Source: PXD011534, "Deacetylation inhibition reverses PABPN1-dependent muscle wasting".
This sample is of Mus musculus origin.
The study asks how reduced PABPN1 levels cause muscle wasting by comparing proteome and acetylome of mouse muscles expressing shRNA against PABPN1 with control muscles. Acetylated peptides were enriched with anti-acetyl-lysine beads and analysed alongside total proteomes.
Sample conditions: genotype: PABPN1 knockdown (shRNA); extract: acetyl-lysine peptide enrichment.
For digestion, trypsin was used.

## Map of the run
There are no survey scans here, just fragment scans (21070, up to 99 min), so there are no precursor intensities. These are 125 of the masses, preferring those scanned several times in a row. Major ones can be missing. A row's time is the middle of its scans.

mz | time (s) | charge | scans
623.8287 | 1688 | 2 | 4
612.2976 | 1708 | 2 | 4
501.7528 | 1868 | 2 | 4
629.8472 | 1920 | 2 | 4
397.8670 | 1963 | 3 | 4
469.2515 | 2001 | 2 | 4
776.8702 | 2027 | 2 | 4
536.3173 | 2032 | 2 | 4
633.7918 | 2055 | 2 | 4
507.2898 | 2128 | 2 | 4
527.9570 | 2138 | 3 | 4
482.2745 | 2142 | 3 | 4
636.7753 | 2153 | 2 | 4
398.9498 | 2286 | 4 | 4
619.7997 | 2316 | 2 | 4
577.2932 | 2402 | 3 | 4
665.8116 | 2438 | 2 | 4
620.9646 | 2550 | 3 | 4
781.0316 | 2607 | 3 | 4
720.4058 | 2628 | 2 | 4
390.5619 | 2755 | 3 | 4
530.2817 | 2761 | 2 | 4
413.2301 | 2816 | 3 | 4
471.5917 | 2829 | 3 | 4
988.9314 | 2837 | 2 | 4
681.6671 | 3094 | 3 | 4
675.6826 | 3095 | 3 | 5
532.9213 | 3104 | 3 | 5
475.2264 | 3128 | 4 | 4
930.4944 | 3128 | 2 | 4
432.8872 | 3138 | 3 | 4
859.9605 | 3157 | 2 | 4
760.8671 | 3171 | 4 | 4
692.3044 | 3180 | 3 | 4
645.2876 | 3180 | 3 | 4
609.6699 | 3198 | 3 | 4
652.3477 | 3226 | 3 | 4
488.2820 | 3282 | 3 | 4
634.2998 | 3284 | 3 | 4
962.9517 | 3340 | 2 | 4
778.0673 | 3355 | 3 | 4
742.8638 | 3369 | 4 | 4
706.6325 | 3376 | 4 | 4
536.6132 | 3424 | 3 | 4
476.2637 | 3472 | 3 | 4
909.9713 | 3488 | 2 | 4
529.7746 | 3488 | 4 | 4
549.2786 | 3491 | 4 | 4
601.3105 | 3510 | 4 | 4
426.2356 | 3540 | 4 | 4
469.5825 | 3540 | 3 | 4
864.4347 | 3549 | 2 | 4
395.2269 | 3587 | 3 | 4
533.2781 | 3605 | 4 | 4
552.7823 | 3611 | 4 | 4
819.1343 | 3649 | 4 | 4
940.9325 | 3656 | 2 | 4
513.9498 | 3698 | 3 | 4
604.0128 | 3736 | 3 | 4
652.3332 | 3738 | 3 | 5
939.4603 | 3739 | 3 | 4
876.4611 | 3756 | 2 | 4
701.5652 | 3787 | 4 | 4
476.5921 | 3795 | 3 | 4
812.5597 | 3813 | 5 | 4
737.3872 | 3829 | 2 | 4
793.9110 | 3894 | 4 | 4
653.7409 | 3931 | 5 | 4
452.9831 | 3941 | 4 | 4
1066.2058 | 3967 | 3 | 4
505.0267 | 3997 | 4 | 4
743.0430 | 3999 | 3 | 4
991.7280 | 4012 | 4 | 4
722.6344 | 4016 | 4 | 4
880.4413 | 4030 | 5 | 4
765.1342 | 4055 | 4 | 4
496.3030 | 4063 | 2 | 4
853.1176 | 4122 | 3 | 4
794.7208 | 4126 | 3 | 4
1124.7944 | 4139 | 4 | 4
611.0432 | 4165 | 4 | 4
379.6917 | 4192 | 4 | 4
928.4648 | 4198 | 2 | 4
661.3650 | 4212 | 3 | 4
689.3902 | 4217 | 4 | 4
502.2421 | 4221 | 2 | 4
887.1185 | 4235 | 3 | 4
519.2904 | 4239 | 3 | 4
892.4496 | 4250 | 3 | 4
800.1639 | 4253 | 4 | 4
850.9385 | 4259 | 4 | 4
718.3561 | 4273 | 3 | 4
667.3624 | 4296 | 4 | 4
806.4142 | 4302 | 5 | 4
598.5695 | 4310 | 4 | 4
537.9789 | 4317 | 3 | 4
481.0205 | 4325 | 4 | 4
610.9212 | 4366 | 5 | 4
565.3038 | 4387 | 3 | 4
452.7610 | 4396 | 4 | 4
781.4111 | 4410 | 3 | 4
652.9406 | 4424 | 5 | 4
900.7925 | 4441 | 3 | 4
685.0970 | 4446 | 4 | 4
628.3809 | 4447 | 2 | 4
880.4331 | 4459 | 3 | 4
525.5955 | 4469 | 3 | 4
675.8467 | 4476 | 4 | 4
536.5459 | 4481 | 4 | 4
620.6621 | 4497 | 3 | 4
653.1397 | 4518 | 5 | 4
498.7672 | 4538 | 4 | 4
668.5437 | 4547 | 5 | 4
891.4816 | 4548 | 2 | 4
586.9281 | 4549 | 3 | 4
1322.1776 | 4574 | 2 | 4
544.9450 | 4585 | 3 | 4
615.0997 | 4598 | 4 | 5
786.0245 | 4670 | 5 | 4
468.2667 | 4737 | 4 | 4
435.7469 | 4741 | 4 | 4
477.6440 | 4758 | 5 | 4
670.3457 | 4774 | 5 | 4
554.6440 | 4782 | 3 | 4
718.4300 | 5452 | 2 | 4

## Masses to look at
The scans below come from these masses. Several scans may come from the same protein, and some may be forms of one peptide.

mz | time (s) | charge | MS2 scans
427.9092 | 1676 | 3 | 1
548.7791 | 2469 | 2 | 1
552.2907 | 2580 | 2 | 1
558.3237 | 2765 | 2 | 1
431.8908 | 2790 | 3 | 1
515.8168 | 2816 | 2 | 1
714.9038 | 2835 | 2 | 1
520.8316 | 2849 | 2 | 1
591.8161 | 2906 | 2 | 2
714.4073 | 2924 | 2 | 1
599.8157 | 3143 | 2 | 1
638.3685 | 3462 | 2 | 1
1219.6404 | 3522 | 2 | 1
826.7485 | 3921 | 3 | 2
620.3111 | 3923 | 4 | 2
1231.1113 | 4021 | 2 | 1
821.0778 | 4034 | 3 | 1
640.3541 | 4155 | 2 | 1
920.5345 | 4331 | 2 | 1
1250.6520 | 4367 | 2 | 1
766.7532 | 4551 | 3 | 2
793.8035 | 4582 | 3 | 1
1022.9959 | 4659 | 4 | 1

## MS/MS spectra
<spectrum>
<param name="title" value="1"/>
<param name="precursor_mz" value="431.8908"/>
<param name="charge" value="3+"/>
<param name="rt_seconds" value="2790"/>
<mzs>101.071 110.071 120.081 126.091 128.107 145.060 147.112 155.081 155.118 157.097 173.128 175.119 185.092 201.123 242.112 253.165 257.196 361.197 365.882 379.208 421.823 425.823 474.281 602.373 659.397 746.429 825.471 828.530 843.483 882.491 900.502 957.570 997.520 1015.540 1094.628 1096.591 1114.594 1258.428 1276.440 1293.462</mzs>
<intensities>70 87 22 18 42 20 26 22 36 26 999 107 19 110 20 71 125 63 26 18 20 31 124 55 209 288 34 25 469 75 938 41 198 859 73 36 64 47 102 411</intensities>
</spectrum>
Interpretation: none found

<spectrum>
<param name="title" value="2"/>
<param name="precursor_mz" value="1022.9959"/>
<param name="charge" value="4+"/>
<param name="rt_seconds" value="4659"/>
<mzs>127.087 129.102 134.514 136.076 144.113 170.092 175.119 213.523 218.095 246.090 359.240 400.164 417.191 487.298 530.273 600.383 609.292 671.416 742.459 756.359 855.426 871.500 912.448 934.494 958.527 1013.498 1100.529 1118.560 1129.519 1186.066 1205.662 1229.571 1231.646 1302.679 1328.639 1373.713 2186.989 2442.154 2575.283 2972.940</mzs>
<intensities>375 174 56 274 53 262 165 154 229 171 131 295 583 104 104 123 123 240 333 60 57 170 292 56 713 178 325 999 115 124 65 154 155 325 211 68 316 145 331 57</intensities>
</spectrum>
Interpretation: NMK[Carbamyl]LADDVDLEQVANETHGHVGADLAALC[Carbamidomethyl]SEAALQAIR
Confidence in the match: toss-up
Identified fragments: 175.119 [y1]; 359.240 [y3]; 487.298 [y4]; 600.383 [y5]; 671.416 [y6]; 742.459 [y7]; 871.500 [y8]; 958.527 [y9]; 1118.560 [y10]; 1231.646 [y11]; 1302.679 [y12]; 1373.713 [y13]; 2575.283 [y25]; 246.090 [b2]; 417.191 [b3]; 530.273 [b4]; 400.164 [b3-17]; 218.095 [a2]

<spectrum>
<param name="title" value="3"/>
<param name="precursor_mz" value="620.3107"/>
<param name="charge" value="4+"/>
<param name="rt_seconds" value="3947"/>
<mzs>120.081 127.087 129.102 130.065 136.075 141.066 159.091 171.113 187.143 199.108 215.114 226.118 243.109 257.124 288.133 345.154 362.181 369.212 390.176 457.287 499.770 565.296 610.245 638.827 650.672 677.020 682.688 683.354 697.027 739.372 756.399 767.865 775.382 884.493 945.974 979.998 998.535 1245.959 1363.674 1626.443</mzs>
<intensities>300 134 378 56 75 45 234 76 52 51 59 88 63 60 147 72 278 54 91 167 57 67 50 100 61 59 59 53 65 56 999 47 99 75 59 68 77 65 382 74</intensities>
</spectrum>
Interpretation: GGAGFPTGLK[Acetyl]WSFMNKPSDGRPK with an M+1 precursor
Confidence in the match: very likely
Identified fragments: 457.287 [y4]; 756.399 [y7]; 884.493 [y8]; 998.535 [y9]; 499.770 [y9^2+]; 565.296 [y10^2+]; 638.827 [y11^2+]; 1363.674 [y12]; 775.382 [y13^2+]; 243.109 [b4]; 390.176 [b5]; 129.102 [y1-18]; 739.372 [y7-17]; 215.114 [a4]; 362.181 [a5]; 171.113 [internal-GL]; 199.108 [internal-PT]; 369.212 [internal-PTGL]; 120.081 [imm. F]; 159.091 [imm. W]

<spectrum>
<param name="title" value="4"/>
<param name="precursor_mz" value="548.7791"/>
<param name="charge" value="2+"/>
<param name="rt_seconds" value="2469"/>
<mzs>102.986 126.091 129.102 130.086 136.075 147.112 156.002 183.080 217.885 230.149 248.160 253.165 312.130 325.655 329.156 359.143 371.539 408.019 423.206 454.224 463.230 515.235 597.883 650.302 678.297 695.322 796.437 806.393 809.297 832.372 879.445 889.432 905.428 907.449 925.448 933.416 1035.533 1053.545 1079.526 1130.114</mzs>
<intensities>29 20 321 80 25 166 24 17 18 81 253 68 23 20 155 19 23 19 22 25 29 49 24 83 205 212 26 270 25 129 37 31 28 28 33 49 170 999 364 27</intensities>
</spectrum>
Interpretation: RGDWYK[Acetyl]TK with an M+1 precursor
Confidence in the match: very likely
Identified fragments: 147.112 [y1]; 248.160 [y2]; 329.156 [b3]; 515.235 [b4]; 678.297 [b5]; 129.102 [y1-18]; 130.086 [y1-17]; 230.149 [y2-18]; 312.130 [b3-17]; 650.302 [a5]; 126.091 [imm. K(ac)-17]; 136.075 [imm. Y]

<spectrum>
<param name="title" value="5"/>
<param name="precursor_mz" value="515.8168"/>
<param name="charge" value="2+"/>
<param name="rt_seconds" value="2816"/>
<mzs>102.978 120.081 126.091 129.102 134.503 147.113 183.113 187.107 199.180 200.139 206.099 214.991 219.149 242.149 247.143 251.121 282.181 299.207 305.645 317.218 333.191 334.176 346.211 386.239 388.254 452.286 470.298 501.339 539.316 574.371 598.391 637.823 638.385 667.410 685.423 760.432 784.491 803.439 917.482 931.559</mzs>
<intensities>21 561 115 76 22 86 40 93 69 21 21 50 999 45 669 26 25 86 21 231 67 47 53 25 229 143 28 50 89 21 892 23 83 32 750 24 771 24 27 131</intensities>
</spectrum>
Interpretation: VFVSPLAK[Acetyl]K
Confidence in the match: near certain
Identified fragments: 147.113 [y1]; 317.218 [y2]; 388.254 [y3]; 501.339 [y4]; 598.391 [y5]; 685.423 [y6]; 784.491 [y7]; 931.559 [y8]; 247.143 [b2]; 346.211 [b3]; 129.102 [y1-18]; 299.207 [y2-18]; 667.410 [y6-18]; 219.149 [a2]; 187.107 [internal-VS]; 242.149 [internal-AK[Acetyl]]; 282.181 [internal-PLA]; 334.176 [internal-FVS]; 452.286 [internal-PLAK[Acetyl]]; 120.081 [imm. F]; 126.091 [imm. K(ac)-17]

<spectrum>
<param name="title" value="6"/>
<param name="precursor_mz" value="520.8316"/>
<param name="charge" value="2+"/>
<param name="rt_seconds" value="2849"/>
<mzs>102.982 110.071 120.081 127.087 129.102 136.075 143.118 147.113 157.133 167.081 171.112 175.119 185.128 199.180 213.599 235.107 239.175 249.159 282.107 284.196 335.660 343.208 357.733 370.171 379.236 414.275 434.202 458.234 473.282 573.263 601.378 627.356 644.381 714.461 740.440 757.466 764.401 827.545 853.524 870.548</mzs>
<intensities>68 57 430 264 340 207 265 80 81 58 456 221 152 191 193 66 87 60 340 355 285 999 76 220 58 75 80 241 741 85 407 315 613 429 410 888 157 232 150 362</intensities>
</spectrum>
Interpretation: VAILK[Carbamyl]ANLR
Confidence in the match: very likely
Identified fragments: 175.119 [y1]; 473.282 [y4]; 644.381 [y5]; 757.466 [y6]; 379.236 [y6^2+]; 870.548 [y7]; 171.112 [b2]; 284.196 [b3]; 627.356 [y5-17]; 740.440 [y6-17]; 853.524 [y7-17]; 143.118 [a2]; 157.133 [internal-AI-28]; 185.128 [internal-AI]

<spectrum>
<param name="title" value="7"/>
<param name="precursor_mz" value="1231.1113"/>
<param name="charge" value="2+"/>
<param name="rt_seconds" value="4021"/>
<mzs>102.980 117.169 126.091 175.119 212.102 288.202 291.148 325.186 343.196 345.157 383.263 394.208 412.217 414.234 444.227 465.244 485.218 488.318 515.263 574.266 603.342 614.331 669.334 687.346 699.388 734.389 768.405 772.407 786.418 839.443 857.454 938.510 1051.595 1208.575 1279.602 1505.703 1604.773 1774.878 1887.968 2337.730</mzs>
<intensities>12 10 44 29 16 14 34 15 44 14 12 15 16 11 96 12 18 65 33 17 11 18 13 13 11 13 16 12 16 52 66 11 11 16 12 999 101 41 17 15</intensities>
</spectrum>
Interpretation: ASALAC[Carbamidomethyl]LK[Acetyl]VPEANSSWMDTVIR
Confidence in the match: near certain
Identified fragments: 175.119 [y1]; 288.202 [y2]; 488.318 [y4]; 603.342 [y5]; 734.389 [y6]; 1208.575 [y10]; 1279.602 [y11]; 1505.703 [y13]; 1604.773 [y14]; 1774.878 [y15]; 1887.968 [y16]; 343.196 [b4]; 414.234 [b5]; 574.266 [b6]; 687.346 [b7]; 857.454 [b8]; 212.102 [b3-18]; 325.186 [b4-18]; 669.334 [b7-18]; 839.443 [b8-18]; 938.510 [b9-18]; 345.157 [internal-LAC[Carbamidomethyl]]; 383.263 [internal-LK[Acetyl]V]; 444.227 [internal-C[Carbamidomethyl]LK[Acetyl]]; 515.263 [internal-AC[Carbamidomethyl]LK[Acetyl]]; 126.091 [imm. K(ac)-17]

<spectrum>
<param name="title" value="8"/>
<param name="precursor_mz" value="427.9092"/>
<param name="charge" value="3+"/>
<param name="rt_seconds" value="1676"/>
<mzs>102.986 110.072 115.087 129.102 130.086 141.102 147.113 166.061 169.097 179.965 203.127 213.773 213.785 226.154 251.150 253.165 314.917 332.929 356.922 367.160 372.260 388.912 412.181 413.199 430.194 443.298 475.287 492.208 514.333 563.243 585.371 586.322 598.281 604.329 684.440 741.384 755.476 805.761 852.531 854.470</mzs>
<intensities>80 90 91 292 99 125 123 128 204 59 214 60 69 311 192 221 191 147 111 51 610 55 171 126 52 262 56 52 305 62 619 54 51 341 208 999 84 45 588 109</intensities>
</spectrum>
Interpretation: EEK[Acetyl]PAVAAAPKK with an M+1 precursor
Confidence in the match: near certain
Identified fragments: 147.113 [y1]; 372.260 [y3]; 443.298 [y4]; 514.333 [y5]; 585.371 [y6]; 684.440 [y7]; 755.476 [y8]; 852.531 [y9]; 129.102 [y1-18]; 130.086 [y1-17]

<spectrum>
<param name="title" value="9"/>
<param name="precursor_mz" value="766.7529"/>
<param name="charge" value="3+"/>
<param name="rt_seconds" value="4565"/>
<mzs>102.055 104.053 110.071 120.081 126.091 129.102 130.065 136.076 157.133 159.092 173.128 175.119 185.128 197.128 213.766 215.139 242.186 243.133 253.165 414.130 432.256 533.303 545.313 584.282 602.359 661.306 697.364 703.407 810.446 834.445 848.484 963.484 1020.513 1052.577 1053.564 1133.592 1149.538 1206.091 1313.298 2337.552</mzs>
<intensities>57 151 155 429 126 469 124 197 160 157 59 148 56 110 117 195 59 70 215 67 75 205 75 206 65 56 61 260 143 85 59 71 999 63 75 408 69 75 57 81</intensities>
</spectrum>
Interpretation: EILLKGPDWILGEMK[Acetyl]TSGLR
Confidence in the match: near certain
Identified fragments: 175.119 [y1]; 432.256 [y4]; 533.303 [y5]; 703.407 [y6]; 834.445 [y7]; 963.484 [y8]; 1020.513 [y9]; 1133.592 [y10]; 243.133 [b2]; 1052.577 [b9]; 848.484 [b8-18]; 1053.564 [b19-18^2+]; 102.055 [a1]; 215.139 [a2]; 242.186 [internal-LK]; 104.053 [imm. M]; 126.091 [imm. K(ac)-17]; 159.092 [imm. W]

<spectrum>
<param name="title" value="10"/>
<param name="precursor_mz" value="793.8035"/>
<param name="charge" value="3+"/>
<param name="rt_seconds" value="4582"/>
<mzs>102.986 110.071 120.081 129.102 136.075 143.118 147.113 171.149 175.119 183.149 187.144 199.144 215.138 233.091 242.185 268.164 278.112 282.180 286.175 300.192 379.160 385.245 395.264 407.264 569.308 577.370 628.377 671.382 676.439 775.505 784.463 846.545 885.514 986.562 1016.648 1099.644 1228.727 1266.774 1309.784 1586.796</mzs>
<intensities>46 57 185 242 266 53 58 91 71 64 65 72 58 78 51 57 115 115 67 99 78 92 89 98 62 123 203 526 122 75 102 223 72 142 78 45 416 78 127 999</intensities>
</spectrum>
Interpretation: VVTIAPGLFATPLLTTLPEK[Carbamyl]VR
Confidence in the match: toss-up
Identified fragments: 175.119 [y1]; 671.382 [y5]; 784.463 [y6]; 885.514 [y7]; 986.562 [y8]; 1099.644 [y9]; 1309.784 [y11]; 199.144 [b2]; 300.192 [b3]; 282.180 [b3-18]; 395.264 [b4-18]; 171.149 [a2]; 268.164 [internal-PGL]; 286.175 [internal-TIA]; 385.245 [internal-VTIA]; 120.081 [imm. F]

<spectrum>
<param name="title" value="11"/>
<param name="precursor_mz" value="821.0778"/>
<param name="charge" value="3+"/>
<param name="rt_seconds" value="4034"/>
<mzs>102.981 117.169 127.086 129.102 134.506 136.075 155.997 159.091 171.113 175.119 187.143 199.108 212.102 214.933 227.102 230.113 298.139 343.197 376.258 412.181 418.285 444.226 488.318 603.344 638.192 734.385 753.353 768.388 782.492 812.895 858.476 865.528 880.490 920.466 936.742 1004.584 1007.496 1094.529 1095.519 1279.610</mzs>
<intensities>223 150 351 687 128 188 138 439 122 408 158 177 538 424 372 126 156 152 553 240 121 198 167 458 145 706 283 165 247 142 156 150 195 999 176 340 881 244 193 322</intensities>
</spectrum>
Same neutral mass as scan 7, at another charge and at about the same time. Shared peaks include scan 7's b4, y1, y4, y5, y6 and y11.
Interpretation: ASALAC[Carbamidomethyl]LK[Acetyl]VPEANSSWMDTVIR
Confidence in the match: near certain
Identified fragments: 175.119 [y1]; 488.318 [y4]; 603.344 [y5]; 734.385 [y6]; 920.466 [y7]; 1007.496 [y8]; 1094.529 [y9]; 1279.610 [y11]; 753.353 [y13^2+]; 768.388 [y20^3+]; 230.113 [b3]; 343.197 [b4]; 212.102 [b3-18]; 199.108 [internal-PE-28]; 227.102 [internal-PE]; 298.139 [internal-PEA]; 412.181 [internal-PEAN]; 444.226 [internal-C[Carbamidomethyl]LK[Acetyl]]; 159.091 [imm. W]

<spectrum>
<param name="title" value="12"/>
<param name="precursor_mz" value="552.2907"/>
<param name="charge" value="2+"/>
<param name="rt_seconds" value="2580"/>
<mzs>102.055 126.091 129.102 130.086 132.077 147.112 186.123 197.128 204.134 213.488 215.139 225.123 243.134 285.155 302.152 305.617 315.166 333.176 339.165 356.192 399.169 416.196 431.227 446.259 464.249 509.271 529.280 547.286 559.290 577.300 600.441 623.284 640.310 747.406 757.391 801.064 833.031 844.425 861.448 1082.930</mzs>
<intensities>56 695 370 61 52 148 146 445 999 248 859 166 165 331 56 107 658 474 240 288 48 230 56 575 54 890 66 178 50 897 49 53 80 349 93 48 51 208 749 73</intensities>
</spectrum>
Interpretation: ELNK[Acetyl]MLEGK
Confidence in the match: near certain
Identified fragments: 147.112 [y1]; 204.134 [y2]; 333.176 [y3]; 446.259 [y4]; 577.300 [y5]; 747.406 [y6]; 861.448 [y7]; 431.227 [y7^2+]; 243.134 [b2]; 129.102 [y1-18]; 130.086 [y1-17]; 186.123 [y2-18]; 315.166 [y3-18]; 559.290 [y5-18]; 844.425 [y7-17]; 225.123 [b2-18]; 339.165 [b3-18]; 509.271 [b4-18]; 640.310 [b5-18]; 102.055 [a1]; 215.139 [a2]; 285.155 [internal-NK[Acetyl]]; 302.152 [internal-K[Acetyl]M]; 416.196 [internal-NK[Acetyl]M]; 529.280 [internal-LNK[Acetyl]M]; 126.091 [imm. K(ac)-17]

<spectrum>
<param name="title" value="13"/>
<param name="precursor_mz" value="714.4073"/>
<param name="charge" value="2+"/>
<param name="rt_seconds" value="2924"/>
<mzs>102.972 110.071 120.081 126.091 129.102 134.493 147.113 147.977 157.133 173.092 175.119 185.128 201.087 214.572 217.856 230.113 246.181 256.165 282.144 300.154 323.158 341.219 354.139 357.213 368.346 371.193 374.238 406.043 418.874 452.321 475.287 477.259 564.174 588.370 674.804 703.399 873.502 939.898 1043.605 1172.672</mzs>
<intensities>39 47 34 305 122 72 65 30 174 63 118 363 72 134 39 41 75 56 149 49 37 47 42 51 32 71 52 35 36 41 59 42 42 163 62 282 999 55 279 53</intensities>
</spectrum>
Interpretation: LAAEK[Acetyl]GIDLTQVK
Confidence in the match: near certain
Identified fragments: 147.113 [y1]; 246.181 [y2]; 374.238 [y3]; 475.287 [y4]; 588.370 [y5]; 703.399 [y6]; 873.502 [y8]; 1043.605 [y9]; 185.128 [b2]; 256.165 [b3]; 129.102 [y1-18]; 357.213 [y3-17]; 157.133 [a2]; 173.092 [internal-AE-28]; 201.087 [internal-AE]; 230.113 [internal-TQ]; 282.144 [internal-EK[Acetyl]-18]; 300.154 [internal-EK[Acetyl]]; 341.219 [internal-K[Acetyl]GI]; 371.193 [internal-AEK[Acetyl]]; 126.091 [imm. K(ac)-17]

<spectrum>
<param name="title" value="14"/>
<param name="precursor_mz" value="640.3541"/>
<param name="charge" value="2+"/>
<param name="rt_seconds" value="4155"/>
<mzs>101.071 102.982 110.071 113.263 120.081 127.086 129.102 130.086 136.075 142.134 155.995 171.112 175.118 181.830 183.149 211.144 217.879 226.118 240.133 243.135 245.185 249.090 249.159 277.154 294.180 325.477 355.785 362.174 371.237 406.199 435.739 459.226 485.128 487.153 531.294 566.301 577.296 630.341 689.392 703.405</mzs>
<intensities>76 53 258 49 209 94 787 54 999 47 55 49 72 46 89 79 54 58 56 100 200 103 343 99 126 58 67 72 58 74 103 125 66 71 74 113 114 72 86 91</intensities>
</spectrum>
Interpretation: YLEK[Acetyl]PITM[Oxidation]LL with an M+1 precursor
Confidence in the match: long shot
Lower-ranked matches: YLEK[Acetyl]P[Oxidation]ITMLL with an M+1 precursor - long shot
Identified fragments under the best match: 245.185 [y2]; 703.405 [y6]; 277.154 [b2]; 406.199 [b3]; 435.739 [b7-17^2+]; 249.159 [a2]; 362.174 [internal-ITM[Oxidation]]; 459.226 [internal-PITM[Oxidation]]; 136.075 [imm. Y]

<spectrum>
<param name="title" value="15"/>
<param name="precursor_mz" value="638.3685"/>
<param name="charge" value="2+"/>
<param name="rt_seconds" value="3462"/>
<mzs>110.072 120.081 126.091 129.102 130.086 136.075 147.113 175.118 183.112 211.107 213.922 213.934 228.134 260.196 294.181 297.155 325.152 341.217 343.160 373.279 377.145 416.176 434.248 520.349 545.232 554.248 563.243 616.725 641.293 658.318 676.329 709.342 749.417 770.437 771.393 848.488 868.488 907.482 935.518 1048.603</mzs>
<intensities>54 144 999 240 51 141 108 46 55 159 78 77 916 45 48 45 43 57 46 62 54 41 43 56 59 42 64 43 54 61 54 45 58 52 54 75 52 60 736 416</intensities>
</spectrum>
Interpretation: GK[Acetyl]ISVNDFIIK
Confidence in the match: near certain
Identified fragments: 147.113 [y1]; 260.196 [y2]; 373.279 [y3]; 520.349 [y4]; 749.417 [y6]; 848.488 [y7]; 935.518 [y8]; 1048.603 [y9]; 228.134 [b2]; 341.217 [b3]; 129.102 [y1-18]; 130.086 [y1-17]; 211.107 [b2-17]; 377.145 [internal-NDF]; 416.176 [internal-SVND]; 120.081 [imm. F]; 126.091 [imm. K(ac)-17]

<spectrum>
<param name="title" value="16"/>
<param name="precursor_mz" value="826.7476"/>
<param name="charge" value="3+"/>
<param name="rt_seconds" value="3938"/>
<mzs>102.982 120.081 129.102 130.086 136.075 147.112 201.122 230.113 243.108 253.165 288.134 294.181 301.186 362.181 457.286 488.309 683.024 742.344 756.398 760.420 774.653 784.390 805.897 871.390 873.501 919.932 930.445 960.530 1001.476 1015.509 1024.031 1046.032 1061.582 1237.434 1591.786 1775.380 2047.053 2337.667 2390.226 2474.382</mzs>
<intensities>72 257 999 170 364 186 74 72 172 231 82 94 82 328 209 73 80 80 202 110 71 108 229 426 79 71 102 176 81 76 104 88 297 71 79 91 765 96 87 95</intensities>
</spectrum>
Interpretation: GGAGFPTGLKWSFMNK[Acetyl]PSDGRPK with an M+1 precursor
Confidence in the match: toss-up
Lower-ranked matches: GGAGFPTGLK[Acetyl]WSFMNKPSDGRPK with an M+1 precursor - long shot
Identified fragments under the best match: 147.112 [y1]; 457.286 [y4]; 756.398 [y7]; 243.108 [b4]; 129.102 [y1-18]; 130.086 [y1-17]; 120.081 [imm. F]

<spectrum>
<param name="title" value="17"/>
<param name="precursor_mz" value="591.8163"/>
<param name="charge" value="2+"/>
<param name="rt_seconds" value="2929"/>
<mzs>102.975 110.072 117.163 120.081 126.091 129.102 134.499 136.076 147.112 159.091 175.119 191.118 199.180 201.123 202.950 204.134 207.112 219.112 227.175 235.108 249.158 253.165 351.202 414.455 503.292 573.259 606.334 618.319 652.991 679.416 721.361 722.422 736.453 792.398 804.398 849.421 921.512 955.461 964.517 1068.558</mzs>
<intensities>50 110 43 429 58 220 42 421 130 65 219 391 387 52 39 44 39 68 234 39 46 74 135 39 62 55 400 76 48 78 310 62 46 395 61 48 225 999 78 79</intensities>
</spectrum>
Interpretation: ILYGDFK[Acetyl]QR with an M+1 precursor
Confidence in the match: near certain
Identified fragments: 175.119 [y1]; 792.398 [y6]; 955.461 [y7]; 227.175 [b2]; 199.180 [a2]; 120.081 [imm. F]; 126.091 [imm. K(ac)-17]; 136.076 [imm. Y]

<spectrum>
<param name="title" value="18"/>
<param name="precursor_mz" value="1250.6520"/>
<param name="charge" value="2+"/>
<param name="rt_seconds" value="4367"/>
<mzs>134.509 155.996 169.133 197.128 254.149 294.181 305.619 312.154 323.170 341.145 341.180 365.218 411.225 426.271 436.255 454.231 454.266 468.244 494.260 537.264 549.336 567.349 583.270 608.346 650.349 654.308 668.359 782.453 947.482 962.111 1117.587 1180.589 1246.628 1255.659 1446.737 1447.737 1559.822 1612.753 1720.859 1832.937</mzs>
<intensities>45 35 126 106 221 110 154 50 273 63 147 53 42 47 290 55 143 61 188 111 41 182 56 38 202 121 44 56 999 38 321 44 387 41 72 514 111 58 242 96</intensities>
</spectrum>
Interpretation: DVPVGSIIC[Carbamidomethyl]ITVEK[Acetyl]PQDIEAFK
Confidence in the match: near certain
Identified fragments: 294.181 [y2]; 365.218 [y3]; 494.260 [y4]; 947.482 [y8]; 1117.587 [y9]; 1246.628 [y10]; 1446.737 [y12]; 1559.822 [y13]; 1832.937 [y15]; 312.154 [b3]; 411.225 [b4]; 468.244 [b5]; 668.359 [b7]; 537.264 [b6-18]; 650.349 [b7-18]; 169.133 [internal-VP-28]; 197.128 [internal-VP]; 254.149 [internal-PVG]; 341.145 [internal-PQD]; 341.180 [internal-PVGS]; 454.231 [internal-PQDI]; 454.266 [internal-PVGSI]; 567.349 [internal-PVGSII]; 583.270 [internal-PQDIE]; 654.308 [internal-PQDIEA]

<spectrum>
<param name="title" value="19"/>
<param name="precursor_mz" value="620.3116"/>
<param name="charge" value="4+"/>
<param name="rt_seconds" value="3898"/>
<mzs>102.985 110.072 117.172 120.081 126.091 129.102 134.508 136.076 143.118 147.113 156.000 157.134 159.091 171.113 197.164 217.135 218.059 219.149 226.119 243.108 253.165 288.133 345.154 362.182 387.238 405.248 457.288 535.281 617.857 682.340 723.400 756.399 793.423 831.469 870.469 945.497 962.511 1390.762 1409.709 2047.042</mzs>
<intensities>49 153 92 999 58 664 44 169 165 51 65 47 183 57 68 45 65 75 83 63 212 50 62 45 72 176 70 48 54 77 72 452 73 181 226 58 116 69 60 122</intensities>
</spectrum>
Interpretation: GGAGFPTGLK[Acetyl]WSFMNKPSDGRPK with an M+1 precursor
Confidence in the match: likely
Lower-ranked matches: GGAGFPTGLKWSFMNK[Acetyl]PSDGRPK with an M+1 precursor - long shot
Identified fragments under the best match: 147.113 [y1]; 457.288 [y4]; 756.399 [y7]; 682.340 [y12^2+]; 243.108 [b4]; 129.102 [y1-18]; 120.081 [imm. F]; 126.091 [imm. K(ac)-17]; 143.118 [imm. K(ac)]; 159.091 [imm. W]

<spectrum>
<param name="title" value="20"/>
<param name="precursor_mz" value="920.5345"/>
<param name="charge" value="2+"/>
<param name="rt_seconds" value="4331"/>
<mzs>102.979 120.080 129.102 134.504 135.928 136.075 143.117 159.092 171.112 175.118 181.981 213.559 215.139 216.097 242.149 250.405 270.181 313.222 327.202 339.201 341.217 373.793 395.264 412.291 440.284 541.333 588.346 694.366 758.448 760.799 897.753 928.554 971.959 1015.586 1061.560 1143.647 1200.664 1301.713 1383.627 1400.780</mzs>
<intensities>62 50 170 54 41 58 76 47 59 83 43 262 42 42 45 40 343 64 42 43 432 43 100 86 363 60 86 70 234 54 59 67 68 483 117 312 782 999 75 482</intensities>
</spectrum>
Interpretation: GLVAVVTGGASGLGLATAK[Acetyl]R
Confidence in the match: near certain
Identified fragments: 175.118 [y1]; 588.346 [y5]; 758.448 [y7]; 928.554 [y9]; 1015.586 [y10]; 1143.647 [y12]; 1200.664 [y13]; 1301.713 [y14]; 1400.780 [y15]; 171.112 [b2]; 270.181 [b3]; 341.217 [b4]; 440.284 [b5]; 143.117 [a2]; 313.222 [a4]; 412.291 [a5]; 216.097 [internal-TGG]; 242.149 [internal-AK[Acetyl]]

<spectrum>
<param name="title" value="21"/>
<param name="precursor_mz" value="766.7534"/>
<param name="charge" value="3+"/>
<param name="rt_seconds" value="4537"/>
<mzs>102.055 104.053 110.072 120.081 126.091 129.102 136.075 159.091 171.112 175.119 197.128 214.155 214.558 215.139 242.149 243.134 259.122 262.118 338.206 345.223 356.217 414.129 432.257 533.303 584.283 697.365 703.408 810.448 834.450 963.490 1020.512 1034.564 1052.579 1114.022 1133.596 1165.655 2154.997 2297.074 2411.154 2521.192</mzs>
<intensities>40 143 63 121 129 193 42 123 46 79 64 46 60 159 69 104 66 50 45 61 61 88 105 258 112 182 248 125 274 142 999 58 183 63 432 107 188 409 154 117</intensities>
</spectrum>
Same precursor as scan 9 and at about the same time. The peaks in common include that scan's y1, y4, y5, y6, y7, y8, y9 and y10.
Interpretation: EILLKGPDWILGEMK[Acetyl]TSGLR
Confidence in the match: near certain
Identified fragments: 175.119 [y1]; 345.223 [y3]; 432.257 [y4]; 533.303 [y5]; 703.408 [y6]; 834.450 [y7]; 963.490 [y8]; 1020.512 [y9]; 1133.596 [y10]; 243.134 [b2]; 356.217 [b3]; 1052.579 [b9]; 1165.655 [b10]; 338.206 [b3-18]; 1034.564 [b9-18]; 102.055 [a1]; 215.139 [a2]; 171.112 [internal-LG]; 104.053 [imm. M]; 126.091 [imm. K(ac)-17]; 159.091 [imm. W]

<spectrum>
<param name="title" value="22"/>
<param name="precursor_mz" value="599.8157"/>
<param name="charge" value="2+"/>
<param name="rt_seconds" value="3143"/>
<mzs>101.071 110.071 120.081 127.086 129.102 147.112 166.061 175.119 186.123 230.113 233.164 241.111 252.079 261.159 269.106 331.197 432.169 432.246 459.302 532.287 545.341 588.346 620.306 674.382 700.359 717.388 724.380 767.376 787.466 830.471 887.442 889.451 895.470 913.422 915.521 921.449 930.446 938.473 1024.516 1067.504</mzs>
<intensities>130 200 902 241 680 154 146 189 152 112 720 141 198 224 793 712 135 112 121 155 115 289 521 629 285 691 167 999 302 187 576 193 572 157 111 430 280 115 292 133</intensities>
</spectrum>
Interpretation: FLK[Carbamyl]FGMTPSK
Confidence in the match: very likely
Identified fragments: 147.112 [y1]; 331.197 [y3]; 432.246 [y4]; 620.306 [y6]; 938.473 [y8]; 261.159 [b2]; 129.102 [y1-18]; 921.449 [y8-17]; 233.164 [a2]; 120.081 [imm. F]

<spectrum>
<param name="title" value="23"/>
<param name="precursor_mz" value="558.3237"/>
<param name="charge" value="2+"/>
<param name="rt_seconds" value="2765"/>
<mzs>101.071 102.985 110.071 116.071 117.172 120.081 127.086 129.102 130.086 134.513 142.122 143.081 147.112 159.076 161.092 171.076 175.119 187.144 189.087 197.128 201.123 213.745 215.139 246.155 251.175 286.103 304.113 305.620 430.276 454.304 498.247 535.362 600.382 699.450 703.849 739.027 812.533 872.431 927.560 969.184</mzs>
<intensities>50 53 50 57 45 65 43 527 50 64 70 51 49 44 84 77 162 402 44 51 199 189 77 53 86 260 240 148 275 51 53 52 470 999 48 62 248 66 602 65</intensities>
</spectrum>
Interpretation: STDIVK[Acetyl]AIAR
Confidence in the match: near certain
Identified fragments: 175.119 [y1]; 246.155 [y2]; 430.276 [y4]; 600.382 [y5]; 699.450 [y6]; 812.533 [y7]; 927.560 [y8]; 189.087 [b2]; 304.113 [b3]; 171.076 [b2-18]; 286.103 [b3-18]; 161.092 [a2]; 454.304 [internal-IVK[Acetyl]A]

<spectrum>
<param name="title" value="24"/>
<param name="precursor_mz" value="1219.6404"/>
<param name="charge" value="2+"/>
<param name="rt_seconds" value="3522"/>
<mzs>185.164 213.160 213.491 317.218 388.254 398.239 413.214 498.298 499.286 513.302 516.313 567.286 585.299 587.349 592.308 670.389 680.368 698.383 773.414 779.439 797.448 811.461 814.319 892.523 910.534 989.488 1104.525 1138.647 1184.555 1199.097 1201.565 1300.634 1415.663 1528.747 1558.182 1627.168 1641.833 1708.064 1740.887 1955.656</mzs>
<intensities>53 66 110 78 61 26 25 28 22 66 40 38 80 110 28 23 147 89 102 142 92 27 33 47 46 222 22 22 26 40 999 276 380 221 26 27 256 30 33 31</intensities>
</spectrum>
Interpretation: LVGQGATAVLLDVPDSEGEAQAK[Acetyl]K
Confidence in the match: near certain
Identified fragments: 317.218 [y2]; 388.254 [y3]; 516.313 [y4]; 587.349 [y5]; 773.414 [y7]; 989.488 [y9]; 1201.565 [y11]; 1300.634 [y12]; 1415.663 [y13]; 1528.747 [y14]; 1641.833 [y15]; 1740.887 [y16]; 213.160 [b2]; 398.239 [b4]; 698.383 [b8]; 797.448 [b9]; 910.534 [b10]; 1138.647 [b12]; 499.286 [y4-17]; 680.368 [b8-18]; 779.439 [b9-18]; 892.523 [b10-18]; 185.164 [a2]; 670.389 [a8]

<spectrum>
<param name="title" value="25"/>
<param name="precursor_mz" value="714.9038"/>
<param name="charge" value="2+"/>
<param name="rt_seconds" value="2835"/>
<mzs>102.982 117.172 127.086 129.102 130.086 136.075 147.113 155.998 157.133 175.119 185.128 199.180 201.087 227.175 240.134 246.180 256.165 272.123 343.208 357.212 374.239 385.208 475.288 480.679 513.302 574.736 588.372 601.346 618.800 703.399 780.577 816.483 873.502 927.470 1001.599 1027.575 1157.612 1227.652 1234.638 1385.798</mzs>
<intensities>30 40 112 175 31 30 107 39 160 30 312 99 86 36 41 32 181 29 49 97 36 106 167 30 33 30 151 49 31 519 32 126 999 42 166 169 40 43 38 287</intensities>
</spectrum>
Interpretation: LAAEK[Acetyl]GIDLTQVK with an M+1 precursor
Confidence in the match: near certain
Identified fragments: 147.113 [y1]; 246.180 [y2]; 374.239 [y3]; 475.288 [y4]; 588.372 [y5]; 703.399 [y6]; 816.483 [y7]; 873.502 [y8]; 185.128 [b2]; 256.165 [b3]; 385.208 [b4]; 129.102 [y1-18]; 130.086 [y1-17]; 357.212 [y3-17]; 513.302 [y9-18^2+]; 157.133 [a2]; 201.087 [internal-AE]; 272.123 [internal-AAE]

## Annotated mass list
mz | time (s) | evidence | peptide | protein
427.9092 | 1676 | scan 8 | EEK[Acetyl]PAVAAAPKK with an M+1 precursor | Cryab
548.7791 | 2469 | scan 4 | RGDWYK[Acetyl]TK with an M+1 precursor | Ndufv1
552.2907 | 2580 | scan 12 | ELNK[Acetyl]MLEGK | Dlat
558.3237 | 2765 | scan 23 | STDIVK[Acetyl]AIAR | Ndufv1
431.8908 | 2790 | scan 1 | no label | -
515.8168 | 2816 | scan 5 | VFVSPLAK[Acetyl]K | Dlat
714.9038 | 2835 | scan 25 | LAAEK[Acetyl]GIDLTQVK with an M+1 precursor | Dlat
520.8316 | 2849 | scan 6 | VAILK[Carbamyl]ANLR | Vcp
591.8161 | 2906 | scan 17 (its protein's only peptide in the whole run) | ILYGDFK[Acetyl]QR with an M+1 precursor | Myh8 (or a close relative) (rests on one peptide)
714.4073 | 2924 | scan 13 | LAAEK[Acetyl]GIDLTQVK | Dlat
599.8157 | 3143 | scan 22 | FLK[Carbamyl]FGMTPSK | Vcp
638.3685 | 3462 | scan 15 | GK[Acetyl]ISVNDFIIK | Dlat
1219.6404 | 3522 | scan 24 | LVGQGATAVLLDVPDSEGEAQAK[Acetyl]K | Hsd17b10
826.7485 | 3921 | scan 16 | GGAGFPTGLKWSFMNK[Acetyl]PSDGRPK with an M+1 precursor (only a guess) | Ndufv1, if the peptide is right
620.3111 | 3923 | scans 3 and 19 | GGAGFPTGLK[Acetyl]WSFMNKPSDGRPK with an M+1 precursor | Ndufv1
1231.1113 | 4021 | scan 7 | ASALAC[Carbamidomethyl]LK[Acetyl]VPEANSSWMDTVIR | Dlat
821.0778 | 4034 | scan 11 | ASALAC[Carbamidomethyl]LK[Acetyl]VPEANSSWMDTVIR | Dlat
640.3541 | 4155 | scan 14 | YLEK[Acetyl]PITM[Oxidation]LL with an M+1 precursor (only a guess) | Dlat, if the peptide is right
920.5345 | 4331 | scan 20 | GLVAVVTGGASGLGLATAK[Acetyl]R | Hsd17b10
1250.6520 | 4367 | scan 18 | DVPVGSIIC[Carbamidomethyl]ITVEK[Acetyl]PQDIEAFK | Dlat
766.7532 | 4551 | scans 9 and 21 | EILLKGPDWILGEMK[Acetyl]TSGLR | Ndufv1
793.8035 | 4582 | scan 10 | VVTIAPGLFATPLLTTLPEK[Carbamyl]VR (only a guess) | Hsd17b10, if the peptide is right
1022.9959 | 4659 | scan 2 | NMK[Carbamyl]LADDVDLEQVANETHGHVGADLAALC[Carbamidomethyl]SEAALQAIR (only a guess) | Vcp, if the peptide is right

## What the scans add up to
- Scans 3, 4, 9, 19, 21 and 23: 4 peptides of NADH dehydrogenase [ubiquinone] flavoprotein 1, mitochondrial (Ndufv1, Q91YT0). These scans cover residues 59-86, 89-111 and 360-369 of its 464 residues. Scan 16 may belong here too.
- Scans 5, 7, 11, 12, 13, 15, 18 and 25: 6 peptides of Dihydrolipoyllysine-residue acetyltransferase component of pyruvate dehydrogenase complex, mitochondrial (Dlat, Q8BMF4). These scans cover residues 155-176, 350-371 and 458-499 of its 642 residues. Scan 14 may belong here too.
- Scans 6 and 22: 2 peptides of Transitional endoplasmic reticulum ATPase (Vcp, Q01853). These scans cover residues 503-512 and 654-662 of its 806 residues. Scan 2 may belong here too.
- Scans 20 and 24: 2 peptides of 3-hydroxyacyl-CoA dehydrogenase type-2 (Hsd17b10, A2AFQ2). These scans cover residues 10-53 of its 271 residues. Scan 10 may belong here too.